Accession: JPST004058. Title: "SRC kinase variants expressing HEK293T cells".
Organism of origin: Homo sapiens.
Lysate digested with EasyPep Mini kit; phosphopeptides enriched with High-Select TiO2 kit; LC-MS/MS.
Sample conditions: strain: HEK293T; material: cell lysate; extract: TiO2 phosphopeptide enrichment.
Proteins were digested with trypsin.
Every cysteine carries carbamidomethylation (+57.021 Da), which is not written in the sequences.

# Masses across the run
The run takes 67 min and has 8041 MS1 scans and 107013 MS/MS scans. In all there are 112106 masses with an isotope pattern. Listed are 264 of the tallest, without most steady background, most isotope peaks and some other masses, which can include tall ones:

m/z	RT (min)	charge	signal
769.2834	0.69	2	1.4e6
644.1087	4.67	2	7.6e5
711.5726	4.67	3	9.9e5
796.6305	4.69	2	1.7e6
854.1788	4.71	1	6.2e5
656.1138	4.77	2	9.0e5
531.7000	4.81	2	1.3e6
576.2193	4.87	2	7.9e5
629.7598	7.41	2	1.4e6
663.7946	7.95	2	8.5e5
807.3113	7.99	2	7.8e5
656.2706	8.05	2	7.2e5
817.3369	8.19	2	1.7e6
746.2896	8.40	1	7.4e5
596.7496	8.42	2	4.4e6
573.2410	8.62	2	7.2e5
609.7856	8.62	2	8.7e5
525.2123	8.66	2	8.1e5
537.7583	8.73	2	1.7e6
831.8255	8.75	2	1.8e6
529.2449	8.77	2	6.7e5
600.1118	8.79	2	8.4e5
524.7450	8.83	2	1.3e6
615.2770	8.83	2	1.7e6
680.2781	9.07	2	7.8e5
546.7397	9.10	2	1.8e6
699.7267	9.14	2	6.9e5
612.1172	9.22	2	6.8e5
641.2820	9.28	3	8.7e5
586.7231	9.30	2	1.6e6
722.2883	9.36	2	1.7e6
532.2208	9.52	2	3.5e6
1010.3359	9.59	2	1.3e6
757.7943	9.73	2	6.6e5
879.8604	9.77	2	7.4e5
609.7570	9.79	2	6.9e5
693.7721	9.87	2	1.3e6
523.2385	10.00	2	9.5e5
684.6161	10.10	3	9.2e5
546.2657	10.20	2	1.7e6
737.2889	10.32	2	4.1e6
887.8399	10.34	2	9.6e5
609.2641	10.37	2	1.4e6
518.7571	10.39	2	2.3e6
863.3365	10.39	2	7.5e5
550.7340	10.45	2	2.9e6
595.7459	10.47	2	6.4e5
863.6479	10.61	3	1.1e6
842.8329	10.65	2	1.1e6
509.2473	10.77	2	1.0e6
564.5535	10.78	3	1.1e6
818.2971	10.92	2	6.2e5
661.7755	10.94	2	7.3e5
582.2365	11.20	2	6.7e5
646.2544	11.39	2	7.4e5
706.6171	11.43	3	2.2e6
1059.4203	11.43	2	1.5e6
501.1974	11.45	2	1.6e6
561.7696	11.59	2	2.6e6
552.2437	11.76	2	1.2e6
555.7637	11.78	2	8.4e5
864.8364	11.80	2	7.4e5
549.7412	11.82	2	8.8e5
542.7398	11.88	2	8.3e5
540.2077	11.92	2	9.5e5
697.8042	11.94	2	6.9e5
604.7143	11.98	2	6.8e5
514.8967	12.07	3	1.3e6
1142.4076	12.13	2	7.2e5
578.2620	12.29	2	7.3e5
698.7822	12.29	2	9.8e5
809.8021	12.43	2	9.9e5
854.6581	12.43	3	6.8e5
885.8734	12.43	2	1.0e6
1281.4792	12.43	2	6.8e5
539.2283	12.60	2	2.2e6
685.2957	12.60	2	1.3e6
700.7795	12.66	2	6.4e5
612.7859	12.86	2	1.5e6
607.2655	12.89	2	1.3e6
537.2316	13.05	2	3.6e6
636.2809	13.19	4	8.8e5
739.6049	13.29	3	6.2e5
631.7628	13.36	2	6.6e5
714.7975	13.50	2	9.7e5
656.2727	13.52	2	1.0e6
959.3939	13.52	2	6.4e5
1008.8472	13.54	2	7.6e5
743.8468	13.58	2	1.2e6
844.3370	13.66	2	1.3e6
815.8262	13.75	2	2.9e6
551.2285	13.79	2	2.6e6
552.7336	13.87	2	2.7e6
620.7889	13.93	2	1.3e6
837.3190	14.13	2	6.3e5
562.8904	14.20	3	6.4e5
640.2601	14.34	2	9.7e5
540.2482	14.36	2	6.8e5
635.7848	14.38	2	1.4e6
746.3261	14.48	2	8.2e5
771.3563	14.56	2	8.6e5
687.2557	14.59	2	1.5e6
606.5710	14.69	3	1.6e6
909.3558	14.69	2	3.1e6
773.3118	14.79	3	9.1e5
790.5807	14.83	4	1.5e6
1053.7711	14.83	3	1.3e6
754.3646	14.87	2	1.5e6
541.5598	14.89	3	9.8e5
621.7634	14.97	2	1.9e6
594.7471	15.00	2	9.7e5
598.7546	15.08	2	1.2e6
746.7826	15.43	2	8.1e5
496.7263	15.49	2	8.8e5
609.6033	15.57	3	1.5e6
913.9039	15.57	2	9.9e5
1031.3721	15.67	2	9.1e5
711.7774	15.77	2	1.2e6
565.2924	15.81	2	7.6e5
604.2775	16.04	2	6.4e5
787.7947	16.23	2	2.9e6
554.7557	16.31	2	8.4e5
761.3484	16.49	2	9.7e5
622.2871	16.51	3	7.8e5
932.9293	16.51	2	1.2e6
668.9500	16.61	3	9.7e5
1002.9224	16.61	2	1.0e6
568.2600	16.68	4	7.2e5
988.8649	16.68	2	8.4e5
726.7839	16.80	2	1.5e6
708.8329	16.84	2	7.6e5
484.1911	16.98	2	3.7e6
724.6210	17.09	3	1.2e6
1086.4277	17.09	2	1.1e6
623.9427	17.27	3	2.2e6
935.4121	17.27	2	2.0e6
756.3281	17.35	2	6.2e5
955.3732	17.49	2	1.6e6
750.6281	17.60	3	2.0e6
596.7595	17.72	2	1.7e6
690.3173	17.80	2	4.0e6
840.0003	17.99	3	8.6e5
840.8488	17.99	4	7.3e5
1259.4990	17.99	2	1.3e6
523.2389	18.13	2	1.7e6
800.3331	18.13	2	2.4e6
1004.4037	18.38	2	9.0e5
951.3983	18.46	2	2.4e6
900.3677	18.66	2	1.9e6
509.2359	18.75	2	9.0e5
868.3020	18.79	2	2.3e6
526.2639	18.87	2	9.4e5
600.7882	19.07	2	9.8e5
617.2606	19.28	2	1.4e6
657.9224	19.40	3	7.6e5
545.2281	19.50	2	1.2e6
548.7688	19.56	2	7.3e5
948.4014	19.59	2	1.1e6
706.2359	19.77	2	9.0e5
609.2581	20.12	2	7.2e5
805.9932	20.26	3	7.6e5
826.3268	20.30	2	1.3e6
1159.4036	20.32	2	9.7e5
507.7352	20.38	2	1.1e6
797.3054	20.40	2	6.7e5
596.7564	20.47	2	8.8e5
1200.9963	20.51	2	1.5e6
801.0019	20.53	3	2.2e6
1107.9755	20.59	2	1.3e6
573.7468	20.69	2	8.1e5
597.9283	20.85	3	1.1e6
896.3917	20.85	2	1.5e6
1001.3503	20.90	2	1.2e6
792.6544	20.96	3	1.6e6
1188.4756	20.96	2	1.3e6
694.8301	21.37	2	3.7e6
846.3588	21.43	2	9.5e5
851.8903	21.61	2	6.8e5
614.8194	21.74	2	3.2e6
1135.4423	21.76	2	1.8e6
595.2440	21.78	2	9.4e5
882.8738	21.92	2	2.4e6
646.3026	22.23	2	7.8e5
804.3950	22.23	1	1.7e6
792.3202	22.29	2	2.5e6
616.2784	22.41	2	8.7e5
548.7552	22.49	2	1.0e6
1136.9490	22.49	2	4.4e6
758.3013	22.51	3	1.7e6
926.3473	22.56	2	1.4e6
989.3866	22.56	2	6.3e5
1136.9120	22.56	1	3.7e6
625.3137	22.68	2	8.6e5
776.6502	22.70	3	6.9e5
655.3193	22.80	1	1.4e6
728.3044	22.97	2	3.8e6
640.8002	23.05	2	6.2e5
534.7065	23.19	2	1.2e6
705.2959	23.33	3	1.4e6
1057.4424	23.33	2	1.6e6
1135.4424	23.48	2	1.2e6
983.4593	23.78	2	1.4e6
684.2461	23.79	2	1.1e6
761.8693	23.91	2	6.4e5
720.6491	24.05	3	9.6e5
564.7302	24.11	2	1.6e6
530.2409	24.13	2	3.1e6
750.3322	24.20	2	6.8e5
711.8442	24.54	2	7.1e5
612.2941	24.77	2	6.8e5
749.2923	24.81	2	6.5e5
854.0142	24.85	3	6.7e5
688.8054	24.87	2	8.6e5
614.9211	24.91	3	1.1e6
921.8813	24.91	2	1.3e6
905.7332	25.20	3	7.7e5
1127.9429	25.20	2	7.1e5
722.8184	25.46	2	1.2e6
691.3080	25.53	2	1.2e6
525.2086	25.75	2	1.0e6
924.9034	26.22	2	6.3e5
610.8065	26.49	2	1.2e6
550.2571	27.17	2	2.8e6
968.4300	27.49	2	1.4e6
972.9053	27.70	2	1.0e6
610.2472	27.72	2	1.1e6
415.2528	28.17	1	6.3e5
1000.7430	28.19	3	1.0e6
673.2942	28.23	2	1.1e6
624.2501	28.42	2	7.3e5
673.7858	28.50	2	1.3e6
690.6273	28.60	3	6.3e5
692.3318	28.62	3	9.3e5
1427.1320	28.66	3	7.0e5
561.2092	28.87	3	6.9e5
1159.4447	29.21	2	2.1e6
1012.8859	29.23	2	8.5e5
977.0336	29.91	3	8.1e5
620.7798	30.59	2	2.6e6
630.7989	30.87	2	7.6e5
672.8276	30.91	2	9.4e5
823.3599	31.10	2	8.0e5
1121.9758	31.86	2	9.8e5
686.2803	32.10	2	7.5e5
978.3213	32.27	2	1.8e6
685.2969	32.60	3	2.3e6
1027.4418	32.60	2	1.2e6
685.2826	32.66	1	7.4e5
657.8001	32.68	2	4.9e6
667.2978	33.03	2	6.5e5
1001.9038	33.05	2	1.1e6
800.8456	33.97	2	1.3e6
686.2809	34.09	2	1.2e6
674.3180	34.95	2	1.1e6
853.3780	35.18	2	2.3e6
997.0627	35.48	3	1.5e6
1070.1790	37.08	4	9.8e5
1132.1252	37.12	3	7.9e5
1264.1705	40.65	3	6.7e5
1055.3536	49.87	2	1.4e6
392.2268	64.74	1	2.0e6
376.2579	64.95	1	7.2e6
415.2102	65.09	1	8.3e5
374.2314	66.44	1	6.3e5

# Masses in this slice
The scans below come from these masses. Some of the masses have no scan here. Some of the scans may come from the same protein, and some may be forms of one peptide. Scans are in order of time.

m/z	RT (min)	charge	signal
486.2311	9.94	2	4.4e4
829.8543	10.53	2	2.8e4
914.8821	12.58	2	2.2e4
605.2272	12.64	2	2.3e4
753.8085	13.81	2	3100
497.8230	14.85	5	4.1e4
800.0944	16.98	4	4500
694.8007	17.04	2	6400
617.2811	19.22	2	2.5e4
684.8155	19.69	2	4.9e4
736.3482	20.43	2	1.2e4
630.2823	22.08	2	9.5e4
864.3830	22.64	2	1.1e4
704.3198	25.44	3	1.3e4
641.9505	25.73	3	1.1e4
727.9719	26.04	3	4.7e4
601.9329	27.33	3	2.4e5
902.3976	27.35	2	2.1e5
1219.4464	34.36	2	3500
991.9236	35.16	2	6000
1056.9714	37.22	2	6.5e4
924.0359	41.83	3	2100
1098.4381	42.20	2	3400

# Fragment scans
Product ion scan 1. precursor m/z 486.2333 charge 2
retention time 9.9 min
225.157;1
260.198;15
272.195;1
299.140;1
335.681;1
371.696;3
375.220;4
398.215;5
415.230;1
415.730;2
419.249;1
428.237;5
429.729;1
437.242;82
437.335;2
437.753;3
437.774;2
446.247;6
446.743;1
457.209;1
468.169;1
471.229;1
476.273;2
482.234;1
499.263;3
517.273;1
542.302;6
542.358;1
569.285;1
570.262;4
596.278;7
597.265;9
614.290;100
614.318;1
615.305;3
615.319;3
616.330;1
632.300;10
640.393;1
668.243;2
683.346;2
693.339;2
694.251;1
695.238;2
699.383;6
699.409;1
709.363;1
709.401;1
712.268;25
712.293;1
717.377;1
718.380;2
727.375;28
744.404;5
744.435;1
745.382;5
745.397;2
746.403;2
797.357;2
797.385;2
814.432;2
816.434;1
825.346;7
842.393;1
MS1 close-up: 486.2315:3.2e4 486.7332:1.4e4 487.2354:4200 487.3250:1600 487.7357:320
Marked peaks: y2 +LK at 260.198, y3 +D at 375.220, y4 +T at 476.273, b6 at 712.268, b7 +L at 825.346, y6-H3PO4 at 616.330, y7-H3PO4 at 717.377, y7-H2O at 797.357, b4-H3PO4 at 398.215, b5-H3PO4 at 499.263, b6-H3PO4 at 614.290, b6-H2O at 694.251, b6-NH3 at 695.238, b7-H3PO4 at 727.375, parent-H3PO4²⁺ at 437.242
First choice: RTAS(+79.97)TDLK
Chance of being right: 85%
Not ruled out: RT(+79.97)ASTDLK (10%)
The peaks do not settle the modification site.

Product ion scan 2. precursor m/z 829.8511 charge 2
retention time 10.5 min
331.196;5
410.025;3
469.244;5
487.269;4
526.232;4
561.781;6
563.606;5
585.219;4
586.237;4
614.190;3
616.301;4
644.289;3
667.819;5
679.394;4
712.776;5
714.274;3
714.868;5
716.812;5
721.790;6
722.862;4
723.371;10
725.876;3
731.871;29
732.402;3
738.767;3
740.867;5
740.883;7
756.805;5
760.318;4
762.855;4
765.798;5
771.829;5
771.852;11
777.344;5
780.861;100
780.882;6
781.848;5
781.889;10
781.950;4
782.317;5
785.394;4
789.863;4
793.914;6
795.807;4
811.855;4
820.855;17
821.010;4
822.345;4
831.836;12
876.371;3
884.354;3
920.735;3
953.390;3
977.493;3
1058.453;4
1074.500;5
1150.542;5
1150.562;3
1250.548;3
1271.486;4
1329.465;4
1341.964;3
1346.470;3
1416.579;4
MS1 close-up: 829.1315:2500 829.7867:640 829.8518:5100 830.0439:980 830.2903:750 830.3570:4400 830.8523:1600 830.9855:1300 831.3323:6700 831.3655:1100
Marked peaks: y3 +PSK at 331.196, y5 +SS(+79.97) at 585.219, y6 +E at 714.274, y9 +APA at 953.390, y12 +PES(+79.97) at 1346.470, b6 at 777.344, b13²⁺ at 756.805, y6-H3PO4 at 616.301, y12-NH3 at 1329.465, b6-NH3 at 760.318, parent-H3PO4²⁺ at 780.861, parent-H2O²⁺ at 820.855
First choice: RRPES(+79.97)APAESS(+79.97)PSK
Chance of being right: 75%
Not ruled out: RRPES(+79.97)APAESSPS(+79.97)K (15%); RRPES(+79.97)APAES(+79.97)SPSK (10%)
The peaks do not settle the modification site.

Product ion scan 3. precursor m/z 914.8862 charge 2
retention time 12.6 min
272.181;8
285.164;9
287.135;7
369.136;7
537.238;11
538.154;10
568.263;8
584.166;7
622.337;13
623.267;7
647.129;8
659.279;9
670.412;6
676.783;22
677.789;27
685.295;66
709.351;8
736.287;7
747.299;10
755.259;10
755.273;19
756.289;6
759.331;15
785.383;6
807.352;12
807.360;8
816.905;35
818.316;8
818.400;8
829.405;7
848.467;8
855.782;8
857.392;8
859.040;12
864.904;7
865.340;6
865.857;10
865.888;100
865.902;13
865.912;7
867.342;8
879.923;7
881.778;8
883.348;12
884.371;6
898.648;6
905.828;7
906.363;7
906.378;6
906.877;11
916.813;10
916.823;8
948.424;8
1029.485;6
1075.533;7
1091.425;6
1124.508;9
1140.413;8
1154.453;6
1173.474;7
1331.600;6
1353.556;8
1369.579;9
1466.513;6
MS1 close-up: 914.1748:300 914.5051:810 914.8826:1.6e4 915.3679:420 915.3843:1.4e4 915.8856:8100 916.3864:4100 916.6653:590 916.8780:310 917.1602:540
Marked peaks: y5 at 623.267, y12 at 1331.600, b7 at 755.259, b8 +K at 883.348, y6-H3PO4 at 622.337, b5-NH3 at 538.154, b8-H3PO4 at 785.383, b8-H2O at 865.340, b10-H2O at 1091.425, parent-H3PO4²⁺ at 865.888, parent-NH3²⁺ at 906.363
First choice: S(+79.97)KSDGEAKPEPSPS(+79.97)PR
Chance of being right: 45%
Not ruled out: S(+79.97)KSDGEAKPEPS(+79.97)PSPR (25%); SKS(+79.97)DGEAKPEPSPS(+79.97)PR (10%); SKS(+79.97)DGEAKPEPS(+79.97)PSPR (5%)
The peaks do not settle the modification site.

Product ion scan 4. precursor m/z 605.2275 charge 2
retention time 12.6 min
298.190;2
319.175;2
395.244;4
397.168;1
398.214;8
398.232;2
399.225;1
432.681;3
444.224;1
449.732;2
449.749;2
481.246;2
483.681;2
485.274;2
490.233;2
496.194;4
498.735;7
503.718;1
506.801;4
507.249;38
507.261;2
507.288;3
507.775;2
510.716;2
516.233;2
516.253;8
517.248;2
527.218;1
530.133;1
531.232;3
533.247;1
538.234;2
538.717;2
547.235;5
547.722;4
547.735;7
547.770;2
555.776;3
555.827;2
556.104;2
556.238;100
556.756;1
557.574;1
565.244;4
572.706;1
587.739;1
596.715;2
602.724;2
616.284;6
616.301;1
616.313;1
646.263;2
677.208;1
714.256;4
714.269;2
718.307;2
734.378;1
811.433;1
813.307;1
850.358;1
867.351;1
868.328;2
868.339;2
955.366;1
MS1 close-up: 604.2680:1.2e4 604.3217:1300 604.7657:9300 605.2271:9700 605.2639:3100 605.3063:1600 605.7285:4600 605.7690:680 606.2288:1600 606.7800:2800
Marked peaks: y4 at 496.194, y5 +T(+79.97) at 677.208, b4 at 533.247, b5 +T(+79.97) at 714.256, b7 +PG at 868.339, y4-H3PO4 at 398.214, b5-H3PO4 at 616.284, parent-H3PO4²⁺ at 556.238, parent-NH3²⁺ at 596.715
First choice: DFNRT(+79.97)PGS(+79.97)R
Chance of being right: 99%

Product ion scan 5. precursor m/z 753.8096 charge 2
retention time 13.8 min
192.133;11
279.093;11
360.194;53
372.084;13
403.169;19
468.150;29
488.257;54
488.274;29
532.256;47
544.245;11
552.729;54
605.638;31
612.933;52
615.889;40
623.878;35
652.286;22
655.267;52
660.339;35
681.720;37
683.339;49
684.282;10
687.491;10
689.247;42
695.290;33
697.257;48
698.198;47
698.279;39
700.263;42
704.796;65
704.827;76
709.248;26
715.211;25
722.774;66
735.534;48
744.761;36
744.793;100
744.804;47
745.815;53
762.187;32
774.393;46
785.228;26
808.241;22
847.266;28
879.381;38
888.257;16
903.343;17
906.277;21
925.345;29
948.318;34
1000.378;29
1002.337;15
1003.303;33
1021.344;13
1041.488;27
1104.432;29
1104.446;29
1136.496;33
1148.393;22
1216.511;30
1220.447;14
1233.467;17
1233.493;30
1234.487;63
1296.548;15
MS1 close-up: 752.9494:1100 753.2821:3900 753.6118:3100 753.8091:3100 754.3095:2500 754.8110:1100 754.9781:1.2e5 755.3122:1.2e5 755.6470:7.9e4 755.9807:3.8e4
Marked peaks: y4 at 360.194, y5 +Q at 488.257, y7 +TA at 660.339, y8 +N at 774.393, y10 +SY(+79.97) at 1104.446, y10²⁺ at 552.729, y11 +E at 1233.493, y12²⁺ +C at 697.257, b3 +ICE at 403.169, b6 +SY(+79.97)N at 847.266, b7 +T at 948.318, y9-NH3 at 1000.378, b5-H2O at 715.211, b8-NH3 at 1002.337, parent-H3PO4²⁺ at 704.827, parent-H2O²⁺ at 744.804
First choice: ICESY(+79.97)NTAQAGGR
Chance of being right: 99%

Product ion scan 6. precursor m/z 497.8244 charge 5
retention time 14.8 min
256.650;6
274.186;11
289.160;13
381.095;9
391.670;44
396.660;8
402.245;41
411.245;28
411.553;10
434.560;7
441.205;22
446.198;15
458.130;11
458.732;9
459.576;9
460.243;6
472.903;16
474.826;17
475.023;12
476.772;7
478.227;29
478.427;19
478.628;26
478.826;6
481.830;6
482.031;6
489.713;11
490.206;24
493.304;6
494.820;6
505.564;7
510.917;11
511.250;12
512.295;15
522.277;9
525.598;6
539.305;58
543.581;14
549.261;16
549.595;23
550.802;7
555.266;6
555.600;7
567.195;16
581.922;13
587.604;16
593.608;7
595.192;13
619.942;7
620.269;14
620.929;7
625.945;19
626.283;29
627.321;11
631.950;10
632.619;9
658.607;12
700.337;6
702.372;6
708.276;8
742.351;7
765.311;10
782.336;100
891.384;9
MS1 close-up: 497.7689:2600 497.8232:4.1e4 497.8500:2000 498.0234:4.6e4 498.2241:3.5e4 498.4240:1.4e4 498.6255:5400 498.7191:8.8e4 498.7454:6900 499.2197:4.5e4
Marked peaks: y2 +VR at 274.186, y3 +H at 411.245, y4 +T at 512.295, y4²⁺ at 256.650, y5 +D at 627.321, y6 +D at 742.351, b10³⁺ at 411.553, b11²⁺ +S(+79.97) at 700.337, b12³⁺ +D at 505.564, b13³⁺ +N at 543.581, b14³⁺ +D at 581.922, b15³⁺ +D at 620.269, b16³⁺ +D at 658.607, y15-H3PO4²⁺ at 891.384, b9-NH3²⁺ at 550.802, parent-H3PO4⁵⁺ at 478.227, parent-H3PO4⁵⁺ 13C at 478.427, parent-H3PO4⁵⁺ 13C2 at 478.628, parent-H3PO4⁵⁺ 13C3 at 478.826
First choice: RVPRPPEREDS(+79.97)DNDDDTHVR
Chance of being right: 99%

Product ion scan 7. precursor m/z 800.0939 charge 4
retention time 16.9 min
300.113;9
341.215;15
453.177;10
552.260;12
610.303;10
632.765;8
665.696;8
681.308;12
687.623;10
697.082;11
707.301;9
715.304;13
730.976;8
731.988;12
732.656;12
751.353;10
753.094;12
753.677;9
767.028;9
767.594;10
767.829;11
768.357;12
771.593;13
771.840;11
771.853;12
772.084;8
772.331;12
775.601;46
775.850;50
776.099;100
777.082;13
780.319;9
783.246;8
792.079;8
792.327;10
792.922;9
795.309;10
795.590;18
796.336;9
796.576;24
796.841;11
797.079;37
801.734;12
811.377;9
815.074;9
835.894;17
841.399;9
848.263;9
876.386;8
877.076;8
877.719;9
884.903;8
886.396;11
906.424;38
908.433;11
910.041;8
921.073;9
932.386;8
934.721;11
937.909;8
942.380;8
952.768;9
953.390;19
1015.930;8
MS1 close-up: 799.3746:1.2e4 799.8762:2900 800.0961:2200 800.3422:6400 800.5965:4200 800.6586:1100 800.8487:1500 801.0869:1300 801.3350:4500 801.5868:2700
Marked peaks: y3 +PPK at 341.215, y8 at 906.424, b14²⁺ at 715.304, b16²⁺ +PG at 792.327, b27³⁺ at 910.041, y17-H3PO4²⁺ at 835.894, b9-H2O²⁺ at 453.177, parent-H3PO4⁴⁺ at 775.601, parent-H2O⁴⁺ at 795.590, parent-H3PO4⁴⁺ 13C at 775.850, parent-H3PO4⁴⁺ 13C2 at 776.099
First choice: DAASKPS(+79.97)GEGSFSKPGDGGS(+79.97)PSKPSDHEPPK
Chance of being right: 10%
Not ruled out: DAAS(+79.97)KPSGEGSFSKPGDGGS(+79.97)PSKPSDHEPPK (10%); DAASKPSGEGS(+79.97)FSKPGDGGS(+79.97)PSKPSDHEPPK (10%); DAASKPSGEGSFS(+79.97)KPGDGGS(+79.97)PSKPSDHEPPK (5%)
The peaks do not settle the modification site.

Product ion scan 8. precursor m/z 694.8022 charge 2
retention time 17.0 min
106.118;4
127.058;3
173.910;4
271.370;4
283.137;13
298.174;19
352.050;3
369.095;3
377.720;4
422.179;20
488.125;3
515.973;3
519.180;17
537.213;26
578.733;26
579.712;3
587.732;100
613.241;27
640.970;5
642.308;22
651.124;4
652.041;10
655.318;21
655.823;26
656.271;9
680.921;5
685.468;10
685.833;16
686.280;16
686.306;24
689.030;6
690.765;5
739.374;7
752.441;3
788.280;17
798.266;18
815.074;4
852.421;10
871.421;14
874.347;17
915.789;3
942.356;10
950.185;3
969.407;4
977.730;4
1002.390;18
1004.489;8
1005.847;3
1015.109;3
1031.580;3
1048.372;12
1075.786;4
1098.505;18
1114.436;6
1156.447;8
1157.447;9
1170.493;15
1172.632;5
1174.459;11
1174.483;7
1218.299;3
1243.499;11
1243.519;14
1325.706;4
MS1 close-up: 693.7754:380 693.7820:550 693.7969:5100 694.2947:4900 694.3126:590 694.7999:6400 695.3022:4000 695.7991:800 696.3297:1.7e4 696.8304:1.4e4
Marked peaks: y3 +Y(+79.97)EK at 519.180, y7 at 1002.390, y8²⁺ +A at 537.213, y9 +T at 1174.459, y9²⁺ at 587.732, b7 at 739.374, y9-H2O at 1156.447, y9-NH3 at 1157.447, y9-H2O²⁺ at 578.733, b3-H2O at 298.174, b10-NH3²⁺ at 613.241, parent-NH3²⁺ at 686.280
First choice: TLTAQSHMY(+79.97)EK
Chance of being right: 98%

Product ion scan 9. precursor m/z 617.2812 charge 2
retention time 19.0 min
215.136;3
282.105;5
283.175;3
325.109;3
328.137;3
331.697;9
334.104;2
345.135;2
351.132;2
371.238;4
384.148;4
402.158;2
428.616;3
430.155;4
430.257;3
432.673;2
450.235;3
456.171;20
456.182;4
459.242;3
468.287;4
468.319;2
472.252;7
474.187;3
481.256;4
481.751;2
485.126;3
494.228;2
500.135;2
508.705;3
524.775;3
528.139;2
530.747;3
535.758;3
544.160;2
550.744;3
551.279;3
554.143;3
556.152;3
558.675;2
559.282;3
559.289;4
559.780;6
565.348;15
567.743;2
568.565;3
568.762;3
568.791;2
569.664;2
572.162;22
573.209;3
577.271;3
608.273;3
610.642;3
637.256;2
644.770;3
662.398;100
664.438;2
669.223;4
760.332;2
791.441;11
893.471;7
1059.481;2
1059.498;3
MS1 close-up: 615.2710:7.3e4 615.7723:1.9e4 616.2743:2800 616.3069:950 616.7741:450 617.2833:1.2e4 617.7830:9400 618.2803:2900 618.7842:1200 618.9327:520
Marked peaks: y3 +PVR at 371.238, y4 +P at 468.287, y5 +P at 565.348, y5²⁺ at 283.175, y6 +P at 662.398, y6²⁺ at 331.697, y7 +E at 791.441, y9 +S(+79.97)T at 1059.481, b5 at 572.162, b6 +P at 669.223, y9-H3PO4²⁺ at 481.256, y10-H3PO4²⁺ at 524.775, b4-H3PO4 at 345.135, b5-H3PO4 at 474.187, b5-H2O at 554.143, parent-H2O²⁺ at 608.273, internal SS(+79.97)TE at 485.126
First choice: SSS(+79.97)TEPPPPVR
Chance of being right: 70%
Not ruled out: SSST(+79.97)EPPPPVR (30%)
The peaks do not settle the modification site.

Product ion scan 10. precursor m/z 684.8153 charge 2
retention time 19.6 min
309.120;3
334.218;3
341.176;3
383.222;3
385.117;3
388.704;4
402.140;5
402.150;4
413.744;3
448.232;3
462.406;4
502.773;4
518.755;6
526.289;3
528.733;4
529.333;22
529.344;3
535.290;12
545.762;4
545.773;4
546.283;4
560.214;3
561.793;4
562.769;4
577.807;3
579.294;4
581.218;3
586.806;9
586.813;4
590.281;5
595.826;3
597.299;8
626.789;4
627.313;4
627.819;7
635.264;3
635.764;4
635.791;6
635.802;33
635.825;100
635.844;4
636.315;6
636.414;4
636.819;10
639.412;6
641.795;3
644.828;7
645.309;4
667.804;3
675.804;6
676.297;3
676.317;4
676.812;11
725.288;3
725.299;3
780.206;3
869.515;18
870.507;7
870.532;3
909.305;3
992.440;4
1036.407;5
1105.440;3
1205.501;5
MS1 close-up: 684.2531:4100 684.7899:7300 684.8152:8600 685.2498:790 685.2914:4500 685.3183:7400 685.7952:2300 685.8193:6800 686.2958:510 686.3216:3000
Marked peaks: y5 at 529.333, y8 +PDK at 869.515, y9²⁺ +S(+79.97) at 518.755, b9 at 1036.407, y6-H2O at 639.412, y10-H3PO4²⁺ at 535.290, b4-H3PO4 at 402.140, b10-H2O at 1105.440, b11-NH3 at 1205.501, b11-H3PO4²⁺ at 562.769, parent-H3PO4²⁺ at 635.825, parent-H2O²⁺ at 675.804, parent-NH3²⁺ at 676.297
First choice: SNMS(+79.97)PDKPVSVK
Chance of being right: 99%

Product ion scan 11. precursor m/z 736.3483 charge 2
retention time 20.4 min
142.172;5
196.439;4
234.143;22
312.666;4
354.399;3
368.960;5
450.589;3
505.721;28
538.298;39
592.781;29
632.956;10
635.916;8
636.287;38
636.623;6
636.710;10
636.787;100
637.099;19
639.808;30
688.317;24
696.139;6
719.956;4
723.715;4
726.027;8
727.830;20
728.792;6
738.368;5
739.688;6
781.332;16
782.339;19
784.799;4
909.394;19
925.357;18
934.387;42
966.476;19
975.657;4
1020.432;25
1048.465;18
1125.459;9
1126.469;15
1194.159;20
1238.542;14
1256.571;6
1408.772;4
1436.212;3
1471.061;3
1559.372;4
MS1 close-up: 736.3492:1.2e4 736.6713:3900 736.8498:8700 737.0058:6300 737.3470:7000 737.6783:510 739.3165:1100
Marked peaks: y2 +SK at 234.143, y7 at 934.387, y9²⁺ +HL at 592.781, y10²⁺ +S at 636.287, b5 at 538.298, b6 +Y(+79.97) at 781.332, b7 +Q at 909.394, b9 +ES at 1125.459, b10 +I at 1238.542, b8-H2O at 1020.432, parent-NH3²⁺ at 727.830
First choice: TVSHLY(+79.97)QESISK
Chance of being right: 99%

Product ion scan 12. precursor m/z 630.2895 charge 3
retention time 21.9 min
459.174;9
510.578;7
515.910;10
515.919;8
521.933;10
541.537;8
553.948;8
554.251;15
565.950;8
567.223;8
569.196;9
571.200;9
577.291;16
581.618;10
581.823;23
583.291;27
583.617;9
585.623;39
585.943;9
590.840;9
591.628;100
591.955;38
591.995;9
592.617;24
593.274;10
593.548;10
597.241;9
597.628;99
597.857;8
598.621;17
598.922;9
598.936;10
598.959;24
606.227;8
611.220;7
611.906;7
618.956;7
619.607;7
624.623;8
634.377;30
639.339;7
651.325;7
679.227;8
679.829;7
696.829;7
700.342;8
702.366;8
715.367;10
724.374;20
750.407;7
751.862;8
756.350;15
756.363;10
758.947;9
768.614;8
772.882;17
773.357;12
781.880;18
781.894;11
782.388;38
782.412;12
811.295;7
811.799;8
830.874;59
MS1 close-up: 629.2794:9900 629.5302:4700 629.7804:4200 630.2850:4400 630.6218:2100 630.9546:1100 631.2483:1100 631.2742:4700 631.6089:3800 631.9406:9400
Marked peaks: y6 at 634.377, y10²⁺ at 581.823, y11²⁺ +D at 639.339, y13²⁺ +TS(+79.97) at 773.357, y13³⁺ at 515.910, y14²⁺ +D at 830.874, y14³⁺ at 554.251, y13-H3PO4²⁺ at 724.374, y14-H3PO4²⁺ at 781.880, parent-H3PO4³⁺ at 597.628
First choice: DLDTS(+79.97)DRKEDVLSTSK
Chance of being right: 65%
Not ruled out: DLDT(+79.97)SDRKEDVLSTSK (20%)
The peaks do not settle the modification site.

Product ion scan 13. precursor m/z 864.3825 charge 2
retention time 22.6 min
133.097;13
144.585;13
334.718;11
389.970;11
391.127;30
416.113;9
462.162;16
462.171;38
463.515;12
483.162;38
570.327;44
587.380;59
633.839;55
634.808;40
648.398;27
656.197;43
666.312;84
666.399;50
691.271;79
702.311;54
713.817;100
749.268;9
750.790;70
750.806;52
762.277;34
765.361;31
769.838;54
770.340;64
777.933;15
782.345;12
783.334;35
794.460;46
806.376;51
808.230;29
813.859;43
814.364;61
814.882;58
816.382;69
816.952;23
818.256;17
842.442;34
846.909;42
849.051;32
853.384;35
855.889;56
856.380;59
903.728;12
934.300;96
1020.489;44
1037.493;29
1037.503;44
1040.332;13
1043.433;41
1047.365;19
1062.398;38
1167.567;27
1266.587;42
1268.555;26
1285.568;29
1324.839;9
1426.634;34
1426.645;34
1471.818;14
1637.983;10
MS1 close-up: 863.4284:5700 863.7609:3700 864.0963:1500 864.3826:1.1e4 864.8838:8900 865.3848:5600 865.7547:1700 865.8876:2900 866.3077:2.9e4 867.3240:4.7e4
Marked peaks: y5 at 666.399, y6 +Q at 794.460, y7 +Y(+79.97) at 1037.493, y9 +TQ at 1266.587, y10 +C at 1426.634, y10²⁺ at 713.817, y12²⁺ +AE at 813.859, b4 at 462.162, b6 +TQ at 691.271, b7 +Y(+79.97) at 934.300, y11-NH3²⁺ at 769.838, internal ECT at 391.127, y11-NH3²⁺ 13C at 770.340, y12²⁺ 13C at 814.364
First choice: TAECTQY(+79.97)QQILHR
Chance of being right: 99%

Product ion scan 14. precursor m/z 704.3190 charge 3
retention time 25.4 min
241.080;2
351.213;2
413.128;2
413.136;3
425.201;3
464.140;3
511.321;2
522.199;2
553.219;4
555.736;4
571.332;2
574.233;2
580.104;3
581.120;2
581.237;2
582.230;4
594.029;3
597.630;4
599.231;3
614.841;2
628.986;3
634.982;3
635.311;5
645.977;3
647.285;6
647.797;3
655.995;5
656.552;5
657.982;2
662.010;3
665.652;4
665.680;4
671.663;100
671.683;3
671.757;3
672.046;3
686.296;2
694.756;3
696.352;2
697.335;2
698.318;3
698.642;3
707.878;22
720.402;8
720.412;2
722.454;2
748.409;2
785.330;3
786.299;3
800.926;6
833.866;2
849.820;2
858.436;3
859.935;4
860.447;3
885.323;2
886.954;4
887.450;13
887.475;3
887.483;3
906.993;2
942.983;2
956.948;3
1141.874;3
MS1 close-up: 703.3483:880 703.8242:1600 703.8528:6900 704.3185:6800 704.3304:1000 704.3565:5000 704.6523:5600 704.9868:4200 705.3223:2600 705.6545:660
Marked peaks: y6 at 720.402, y10²⁺ at 571.332, y11²⁺ +S at 614.841, y13²⁺ +GE at 707.878, y15²⁺ +SV at 800.926, y16²⁺ +D at 858.436, y17²⁺ +G at 886.954, y14-H2O²⁺ at 748.409, b2-H3PO4 at 241.080, b4-H3PO4 at 413.128, b6-H3PO4 at 599.231, b13-H3PO4²⁺ at 647.285, parent-H3PO4³⁺ at 671.663, parent-H2O³⁺ at 698.318, parent-NH3³⁺ at 698.642
First choice: (+42.01)-S(+79.97)EGDSVGESVHGKPSVVYR
Chance of being right: 90%

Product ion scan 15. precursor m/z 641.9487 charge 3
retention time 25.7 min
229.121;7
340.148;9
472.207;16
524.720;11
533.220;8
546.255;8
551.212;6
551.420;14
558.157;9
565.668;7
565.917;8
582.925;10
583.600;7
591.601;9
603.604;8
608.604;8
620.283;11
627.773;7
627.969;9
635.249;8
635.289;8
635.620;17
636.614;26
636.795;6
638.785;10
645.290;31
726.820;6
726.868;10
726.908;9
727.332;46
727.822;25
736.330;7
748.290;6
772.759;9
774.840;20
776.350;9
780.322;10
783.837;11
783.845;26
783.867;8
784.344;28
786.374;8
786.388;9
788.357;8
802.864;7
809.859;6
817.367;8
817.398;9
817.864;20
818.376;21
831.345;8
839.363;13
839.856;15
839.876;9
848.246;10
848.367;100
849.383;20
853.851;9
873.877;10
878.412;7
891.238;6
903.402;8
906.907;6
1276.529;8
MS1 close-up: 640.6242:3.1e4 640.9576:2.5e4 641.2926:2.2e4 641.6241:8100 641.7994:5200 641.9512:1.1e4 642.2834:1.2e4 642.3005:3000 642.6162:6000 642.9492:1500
Marked peaks: y5 at 748.290, y8²⁺ +DGK at 524.720, y10²⁺ +IQ at 645.290, y11²⁺ +Y at 726.820, y12²⁺ +N at 783.845, y13²⁺ +E at 848.367, y13³⁺ at 565.917, y14³⁺ +I at 603.604, b2 +DI at 229.121, b4 +EN at 472.207, y12-H2O²⁺ at 774.840, y13-H2O²⁺ at 839.363, y13-NH3²⁺ at 839.856, b3-H2O at 340.148, y12²⁺ 13C at 784.344
First choice: DIENYIQDGKDDY(+79.97)KK
Chance of being right: 90%

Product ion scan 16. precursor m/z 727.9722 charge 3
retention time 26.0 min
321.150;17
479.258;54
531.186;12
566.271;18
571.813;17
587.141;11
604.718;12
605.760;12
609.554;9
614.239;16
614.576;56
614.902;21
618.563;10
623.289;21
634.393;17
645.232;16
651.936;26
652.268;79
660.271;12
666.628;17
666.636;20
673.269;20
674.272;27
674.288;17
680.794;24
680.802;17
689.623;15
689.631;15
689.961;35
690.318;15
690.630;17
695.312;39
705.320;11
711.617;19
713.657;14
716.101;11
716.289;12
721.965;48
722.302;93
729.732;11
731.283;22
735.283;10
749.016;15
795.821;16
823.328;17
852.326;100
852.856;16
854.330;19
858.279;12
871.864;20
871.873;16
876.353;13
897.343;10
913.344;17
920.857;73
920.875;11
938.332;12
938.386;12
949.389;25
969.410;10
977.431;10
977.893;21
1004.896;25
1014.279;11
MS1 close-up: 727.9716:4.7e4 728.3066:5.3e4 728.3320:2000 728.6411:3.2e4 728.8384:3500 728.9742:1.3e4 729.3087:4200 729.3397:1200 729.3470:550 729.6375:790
Marked peaks: y9²⁺ at 673.269, y12²⁺ +NED at 852.326, y13²⁺ +H at 920.857, y13³⁺ at 614.239, y14³⁺ +L at 651.936, y15³⁺ +L at 689.631, b4 at 479.258, b10²⁺ at 623.289, b11²⁺ +D at 680.794, b6-NH3 at 705.320, parent-H3PO4³⁺ at 695.312, parent-H2O³⁺ at 721.965, parent-NH3³⁺ at 722.302, y15³⁺ 13C at 689.961
First choice: DLLHNEDRHDDY(+79.97)FQER
Chance of being right: 90%

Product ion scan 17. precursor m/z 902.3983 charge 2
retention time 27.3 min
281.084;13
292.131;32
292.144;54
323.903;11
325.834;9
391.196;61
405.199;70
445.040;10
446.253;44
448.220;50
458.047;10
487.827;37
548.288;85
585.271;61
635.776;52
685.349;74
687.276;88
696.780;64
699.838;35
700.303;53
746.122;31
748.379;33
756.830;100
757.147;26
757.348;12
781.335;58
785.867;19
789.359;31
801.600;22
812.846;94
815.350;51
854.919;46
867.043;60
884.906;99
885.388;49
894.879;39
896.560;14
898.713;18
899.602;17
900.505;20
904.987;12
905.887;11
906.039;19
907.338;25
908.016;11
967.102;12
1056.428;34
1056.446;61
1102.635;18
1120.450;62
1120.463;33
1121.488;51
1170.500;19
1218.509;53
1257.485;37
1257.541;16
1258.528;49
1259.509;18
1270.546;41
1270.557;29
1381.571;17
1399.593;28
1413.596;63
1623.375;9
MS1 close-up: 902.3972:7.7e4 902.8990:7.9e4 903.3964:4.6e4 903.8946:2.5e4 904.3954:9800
Marked peaks: y3 +EEK at 405.199, y6 +LTE at 748.379, y8 +Y(+79.97)E at 1120.450, y9 +H at 1257.485, y11 +GV at 1413.596, y12²⁺ +V at 756.830, b2 +YQ at 292.131, b3 +V at 391.196, b4 +G at 448.220, b8 at 1056.428, b10 +LT at 1270.546, b10²⁺ at 635.776, b11 +E at 1399.593, b11²⁺ at 700.303, b11-H2O at 1381.571
First choice: YQVGVHY(+79.97)ELTEEEK
Chance of being right: 99%

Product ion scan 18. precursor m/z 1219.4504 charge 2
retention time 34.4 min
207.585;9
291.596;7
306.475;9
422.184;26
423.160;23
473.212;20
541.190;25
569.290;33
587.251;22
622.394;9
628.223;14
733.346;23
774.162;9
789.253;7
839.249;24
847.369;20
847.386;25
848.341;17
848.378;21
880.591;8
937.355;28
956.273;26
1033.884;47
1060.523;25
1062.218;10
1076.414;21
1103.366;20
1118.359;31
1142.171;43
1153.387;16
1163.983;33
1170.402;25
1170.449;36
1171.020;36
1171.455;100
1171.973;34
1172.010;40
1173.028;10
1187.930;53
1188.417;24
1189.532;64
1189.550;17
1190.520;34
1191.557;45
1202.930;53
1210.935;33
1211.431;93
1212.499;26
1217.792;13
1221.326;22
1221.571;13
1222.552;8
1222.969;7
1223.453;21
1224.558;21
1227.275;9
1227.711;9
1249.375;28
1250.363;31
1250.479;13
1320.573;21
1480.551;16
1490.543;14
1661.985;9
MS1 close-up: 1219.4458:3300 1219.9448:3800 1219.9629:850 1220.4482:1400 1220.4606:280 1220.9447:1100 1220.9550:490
Marked peaks: y7 at 733.346, y8 +N at 847.386, y11 +PMN at 1189.532, y12 +M at 1320.573, b11 at 1249.375, y5-NH3 at 473.212, b5-H2O at 541.190, b6-H2O at 628.223, parent-NH3²⁺ at 1210.935
First choice: EDQEGSGGDY(+79.97)MPMNNWGSGNGR
Chance of being right: 60%

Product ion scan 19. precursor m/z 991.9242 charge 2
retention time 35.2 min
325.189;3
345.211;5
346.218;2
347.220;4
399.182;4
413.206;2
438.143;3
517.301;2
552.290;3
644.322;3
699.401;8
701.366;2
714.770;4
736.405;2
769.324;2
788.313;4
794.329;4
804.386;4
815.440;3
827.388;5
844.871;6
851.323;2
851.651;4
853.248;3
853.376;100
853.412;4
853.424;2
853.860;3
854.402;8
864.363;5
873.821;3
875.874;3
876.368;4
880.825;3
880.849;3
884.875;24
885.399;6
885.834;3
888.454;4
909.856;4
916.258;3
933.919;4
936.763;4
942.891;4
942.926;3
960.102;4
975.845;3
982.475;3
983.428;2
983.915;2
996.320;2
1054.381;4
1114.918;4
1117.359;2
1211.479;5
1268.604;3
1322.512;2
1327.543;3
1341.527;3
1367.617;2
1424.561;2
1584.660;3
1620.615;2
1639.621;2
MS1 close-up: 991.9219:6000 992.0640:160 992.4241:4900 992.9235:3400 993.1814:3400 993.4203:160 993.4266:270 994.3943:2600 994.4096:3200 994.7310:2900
Marked peaks: y3 +PTK at 345.211, y7 at 699.401, y11 at 1211.479, y14 +LME at 1584.660, y16²⁺ +PS at 884.875, b4 at 399.182, b9 at 1054.381, y12-H2O at 1322.512, y16-H2O²⁺ at 875.874, y16-NH3²⁺ at 876.368, b15-H2O at 1620.615, parent-H3PO4²⁺ at 942.926
First choice: VDPSLMEDS(+79.97)DDGPSLPTK
Chance of being right: 90%

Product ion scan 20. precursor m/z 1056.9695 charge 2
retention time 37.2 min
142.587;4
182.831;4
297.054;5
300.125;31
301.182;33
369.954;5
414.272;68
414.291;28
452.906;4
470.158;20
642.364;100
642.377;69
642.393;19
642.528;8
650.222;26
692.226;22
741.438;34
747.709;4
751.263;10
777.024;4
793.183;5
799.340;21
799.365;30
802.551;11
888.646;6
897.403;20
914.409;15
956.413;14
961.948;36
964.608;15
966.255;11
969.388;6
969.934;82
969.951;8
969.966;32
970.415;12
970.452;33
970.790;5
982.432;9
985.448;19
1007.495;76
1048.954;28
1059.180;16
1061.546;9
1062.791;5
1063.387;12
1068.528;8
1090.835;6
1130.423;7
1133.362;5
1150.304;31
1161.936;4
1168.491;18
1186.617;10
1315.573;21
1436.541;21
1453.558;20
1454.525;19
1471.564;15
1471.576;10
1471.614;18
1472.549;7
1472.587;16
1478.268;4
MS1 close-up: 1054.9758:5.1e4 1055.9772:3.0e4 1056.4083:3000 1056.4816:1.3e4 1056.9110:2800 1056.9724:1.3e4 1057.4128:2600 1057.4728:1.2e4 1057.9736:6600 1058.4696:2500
Marked peaks: y3 +PGK at 301.182, y4 +L at 414.272, y6 +PM at 642.364, y7 +V at 741.438, y17²⁺ at 969.934, b8 at 799.365, b13 at 1471.576, b10-H2O at 982.432, b13-H2O at 1453.558, b13-NH3 at 1454.525, b13 13C at 1472.587
First choice: SSPLGQNDNSEY(+79.97)VPMLPGK
Chance of being right: 45%
Not ruled out: SSPLGQNDNS(+79.97)EYVPMLPGK (45%)
The peaks do not settle the modification site.

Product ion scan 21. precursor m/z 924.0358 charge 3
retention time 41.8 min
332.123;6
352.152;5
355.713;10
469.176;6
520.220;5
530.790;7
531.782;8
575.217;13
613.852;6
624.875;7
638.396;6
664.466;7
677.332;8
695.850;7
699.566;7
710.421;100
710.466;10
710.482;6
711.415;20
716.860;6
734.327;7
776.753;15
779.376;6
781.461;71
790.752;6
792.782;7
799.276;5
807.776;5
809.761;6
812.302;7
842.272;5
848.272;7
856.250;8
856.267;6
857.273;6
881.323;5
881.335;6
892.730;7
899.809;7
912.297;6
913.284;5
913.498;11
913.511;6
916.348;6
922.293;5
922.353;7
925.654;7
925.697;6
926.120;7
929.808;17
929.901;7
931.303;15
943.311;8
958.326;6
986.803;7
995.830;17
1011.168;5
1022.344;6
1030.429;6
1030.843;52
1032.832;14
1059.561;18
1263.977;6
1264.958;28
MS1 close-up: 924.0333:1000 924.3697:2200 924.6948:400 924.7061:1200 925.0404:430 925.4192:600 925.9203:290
Marked peaks: y8 at 710.421, y8²⁺ at 355.713, y9 +A at 781.461, y11 +FM at 1059.561, b13²⁺ at 790.752, b14²⁺ +M at 856.267, b15²⁺ +F at 929.808, b17²⁺ +MA at 1030.843, b23²⁺ at 1263.977, b16-NH3²⁺ at 986.803, b17-NH3²⁺ at 1022.344
First choice: EDDSKDNDSESDY(+79.97)MFMAPGAGAIPK
Chance of being right: 85%

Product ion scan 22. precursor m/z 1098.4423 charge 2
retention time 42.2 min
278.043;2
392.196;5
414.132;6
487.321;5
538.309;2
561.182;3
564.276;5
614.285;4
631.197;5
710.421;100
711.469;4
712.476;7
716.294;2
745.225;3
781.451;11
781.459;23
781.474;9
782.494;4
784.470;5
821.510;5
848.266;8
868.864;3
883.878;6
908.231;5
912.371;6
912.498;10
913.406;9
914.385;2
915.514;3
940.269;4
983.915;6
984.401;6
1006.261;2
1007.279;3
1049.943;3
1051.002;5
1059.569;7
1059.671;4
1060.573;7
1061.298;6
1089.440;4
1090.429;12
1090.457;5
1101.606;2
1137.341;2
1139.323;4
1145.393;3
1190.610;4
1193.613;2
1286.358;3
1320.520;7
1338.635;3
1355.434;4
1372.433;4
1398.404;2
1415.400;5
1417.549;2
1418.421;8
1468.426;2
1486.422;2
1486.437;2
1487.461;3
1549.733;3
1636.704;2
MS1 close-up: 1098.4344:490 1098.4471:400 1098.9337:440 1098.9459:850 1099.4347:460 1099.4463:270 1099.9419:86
Compared with scan 21, the neutral mass is about 574.22 Da lighter. Shared peaks include scan 21's y8, y9 and y11.
Marked peaks: y8 at 710.421, y9 +A at 781.459, y10 +M at 912.498, y11 +F at 1059.569, y12 +M at 1190.610, y18²⁺ at 983.915, b5 at 561.182, b8 +SDY(+79.97) at 1006.261, b11 +MFM at 1415.400, b12 +A at 1486.437, b4-H2O at 414.132, b6-NH3 at 631.197, b7-H2O at 745.225, b11-NH3 at 1398.404, b12-H2O at 1468.426, parent-H2O²⁺ at 1089.440, y11 13C at 1060.573
First choice: DNDSESDY(+79.97)MFMAPGAGAIPK
Chance of being right: 80%
Not ruled out: DNDSES(+79.97)DYMFMAPGAGAIPK (5%)
The peaks do not settle the modification site.

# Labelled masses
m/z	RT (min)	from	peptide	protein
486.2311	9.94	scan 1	RTAS(+79.97)TDLK (site uncertain)	RAB11FIP1
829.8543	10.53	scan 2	RRPES(+79.97)APAESS(+79.97)PSK (site uncertain)	SOS1
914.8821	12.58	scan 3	S(+79.97)KSDGEAKPEPSPS(+79.97)PR (site uncertain)	DNMT1
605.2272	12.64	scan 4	DFNRT(+79.97)PGS(+79.97)R	PUM2
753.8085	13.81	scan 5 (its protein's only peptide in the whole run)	ICESY(+79.97)NTAQAGGR	RCHY1 (rests on one peptide)
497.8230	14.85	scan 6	RVPRPPEREDS(+79.97)DNDDDTHVR	IRS4
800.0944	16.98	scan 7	DAASKPS(+79.97)GEGSFSKPGDGGS(+79.97)PSKPSDHEPPK (only a guess)	IRS4, if the peptide is right
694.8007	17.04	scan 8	TLTAQSHMY(+79.97)EK	DST
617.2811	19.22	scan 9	SSS(+79.97)TEPPPPVR (site uncertain)	CPSF7
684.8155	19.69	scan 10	SNMS(+79.97)PDKPVSVK	SLC4A7 (or a close relative)
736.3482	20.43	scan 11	TVSHLY(+79.97)QESISK	TANC1
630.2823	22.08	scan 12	DLDTS(+79.97)DRKEDVLSTSK (site uncertain)	BLM
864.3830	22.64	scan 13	TAECTQY(+79.97)QQILHR	SS18L1
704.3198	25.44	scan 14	(+42.01)-S(+79.97)EGDSVGESVHGKPSVVYR	RER1
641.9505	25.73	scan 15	DIENYIQDGKDDY(+79.97)KK	RAD50
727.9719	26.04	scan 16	DLLHNEDRHDDY(+79.97)FQER	CPSF7
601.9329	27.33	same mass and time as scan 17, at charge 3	YQVGVHY(+79.97)ELTEEEK	DYNC1H1
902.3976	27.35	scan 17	YQVGVHY(+79.97)ELTEEEK	DYNC1H1
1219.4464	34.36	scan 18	EDQEGSGGDY(+79.97)MPMNNWGSGNGR (uncertain)	IRS4, if the peptide is right
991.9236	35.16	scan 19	VDPSLMEDS(+79.97)DDGPSLPTK	RER1
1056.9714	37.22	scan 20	SSPLGQNDNSEY(+79.97)VPMLPGK (site uncertain)	IRS4
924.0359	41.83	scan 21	EDDSKDNDSESDY(+79.97)MFMAPGAGAIPK	IRS4
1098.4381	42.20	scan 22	DNDSESDY(+79.97)MFMAPGAGAIPK (site uncertain)	IRS4

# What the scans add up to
- Scans 6, 20, 21 and 22: 4 peptides of Insulin receptor substrate 4 (IRS4, O14654). These scans cover residues 767-791, 817-835 and 1221-1240 of its 1257 residues. Scans 7 and 18 may belong here too.
- Scans 9 and 16: 2 peptides of Cleavage and polyadenylation specificity factor subunit 7 (CPSF7, Q8N684). These scans cover residues 46-56 and 440-455 of its 471 residues.
- Scans 14 and 19: 2 peptides of Protein RER1 (RER1, O15258). These scans cover residues 2-20 and 87-104 of its 196 residues.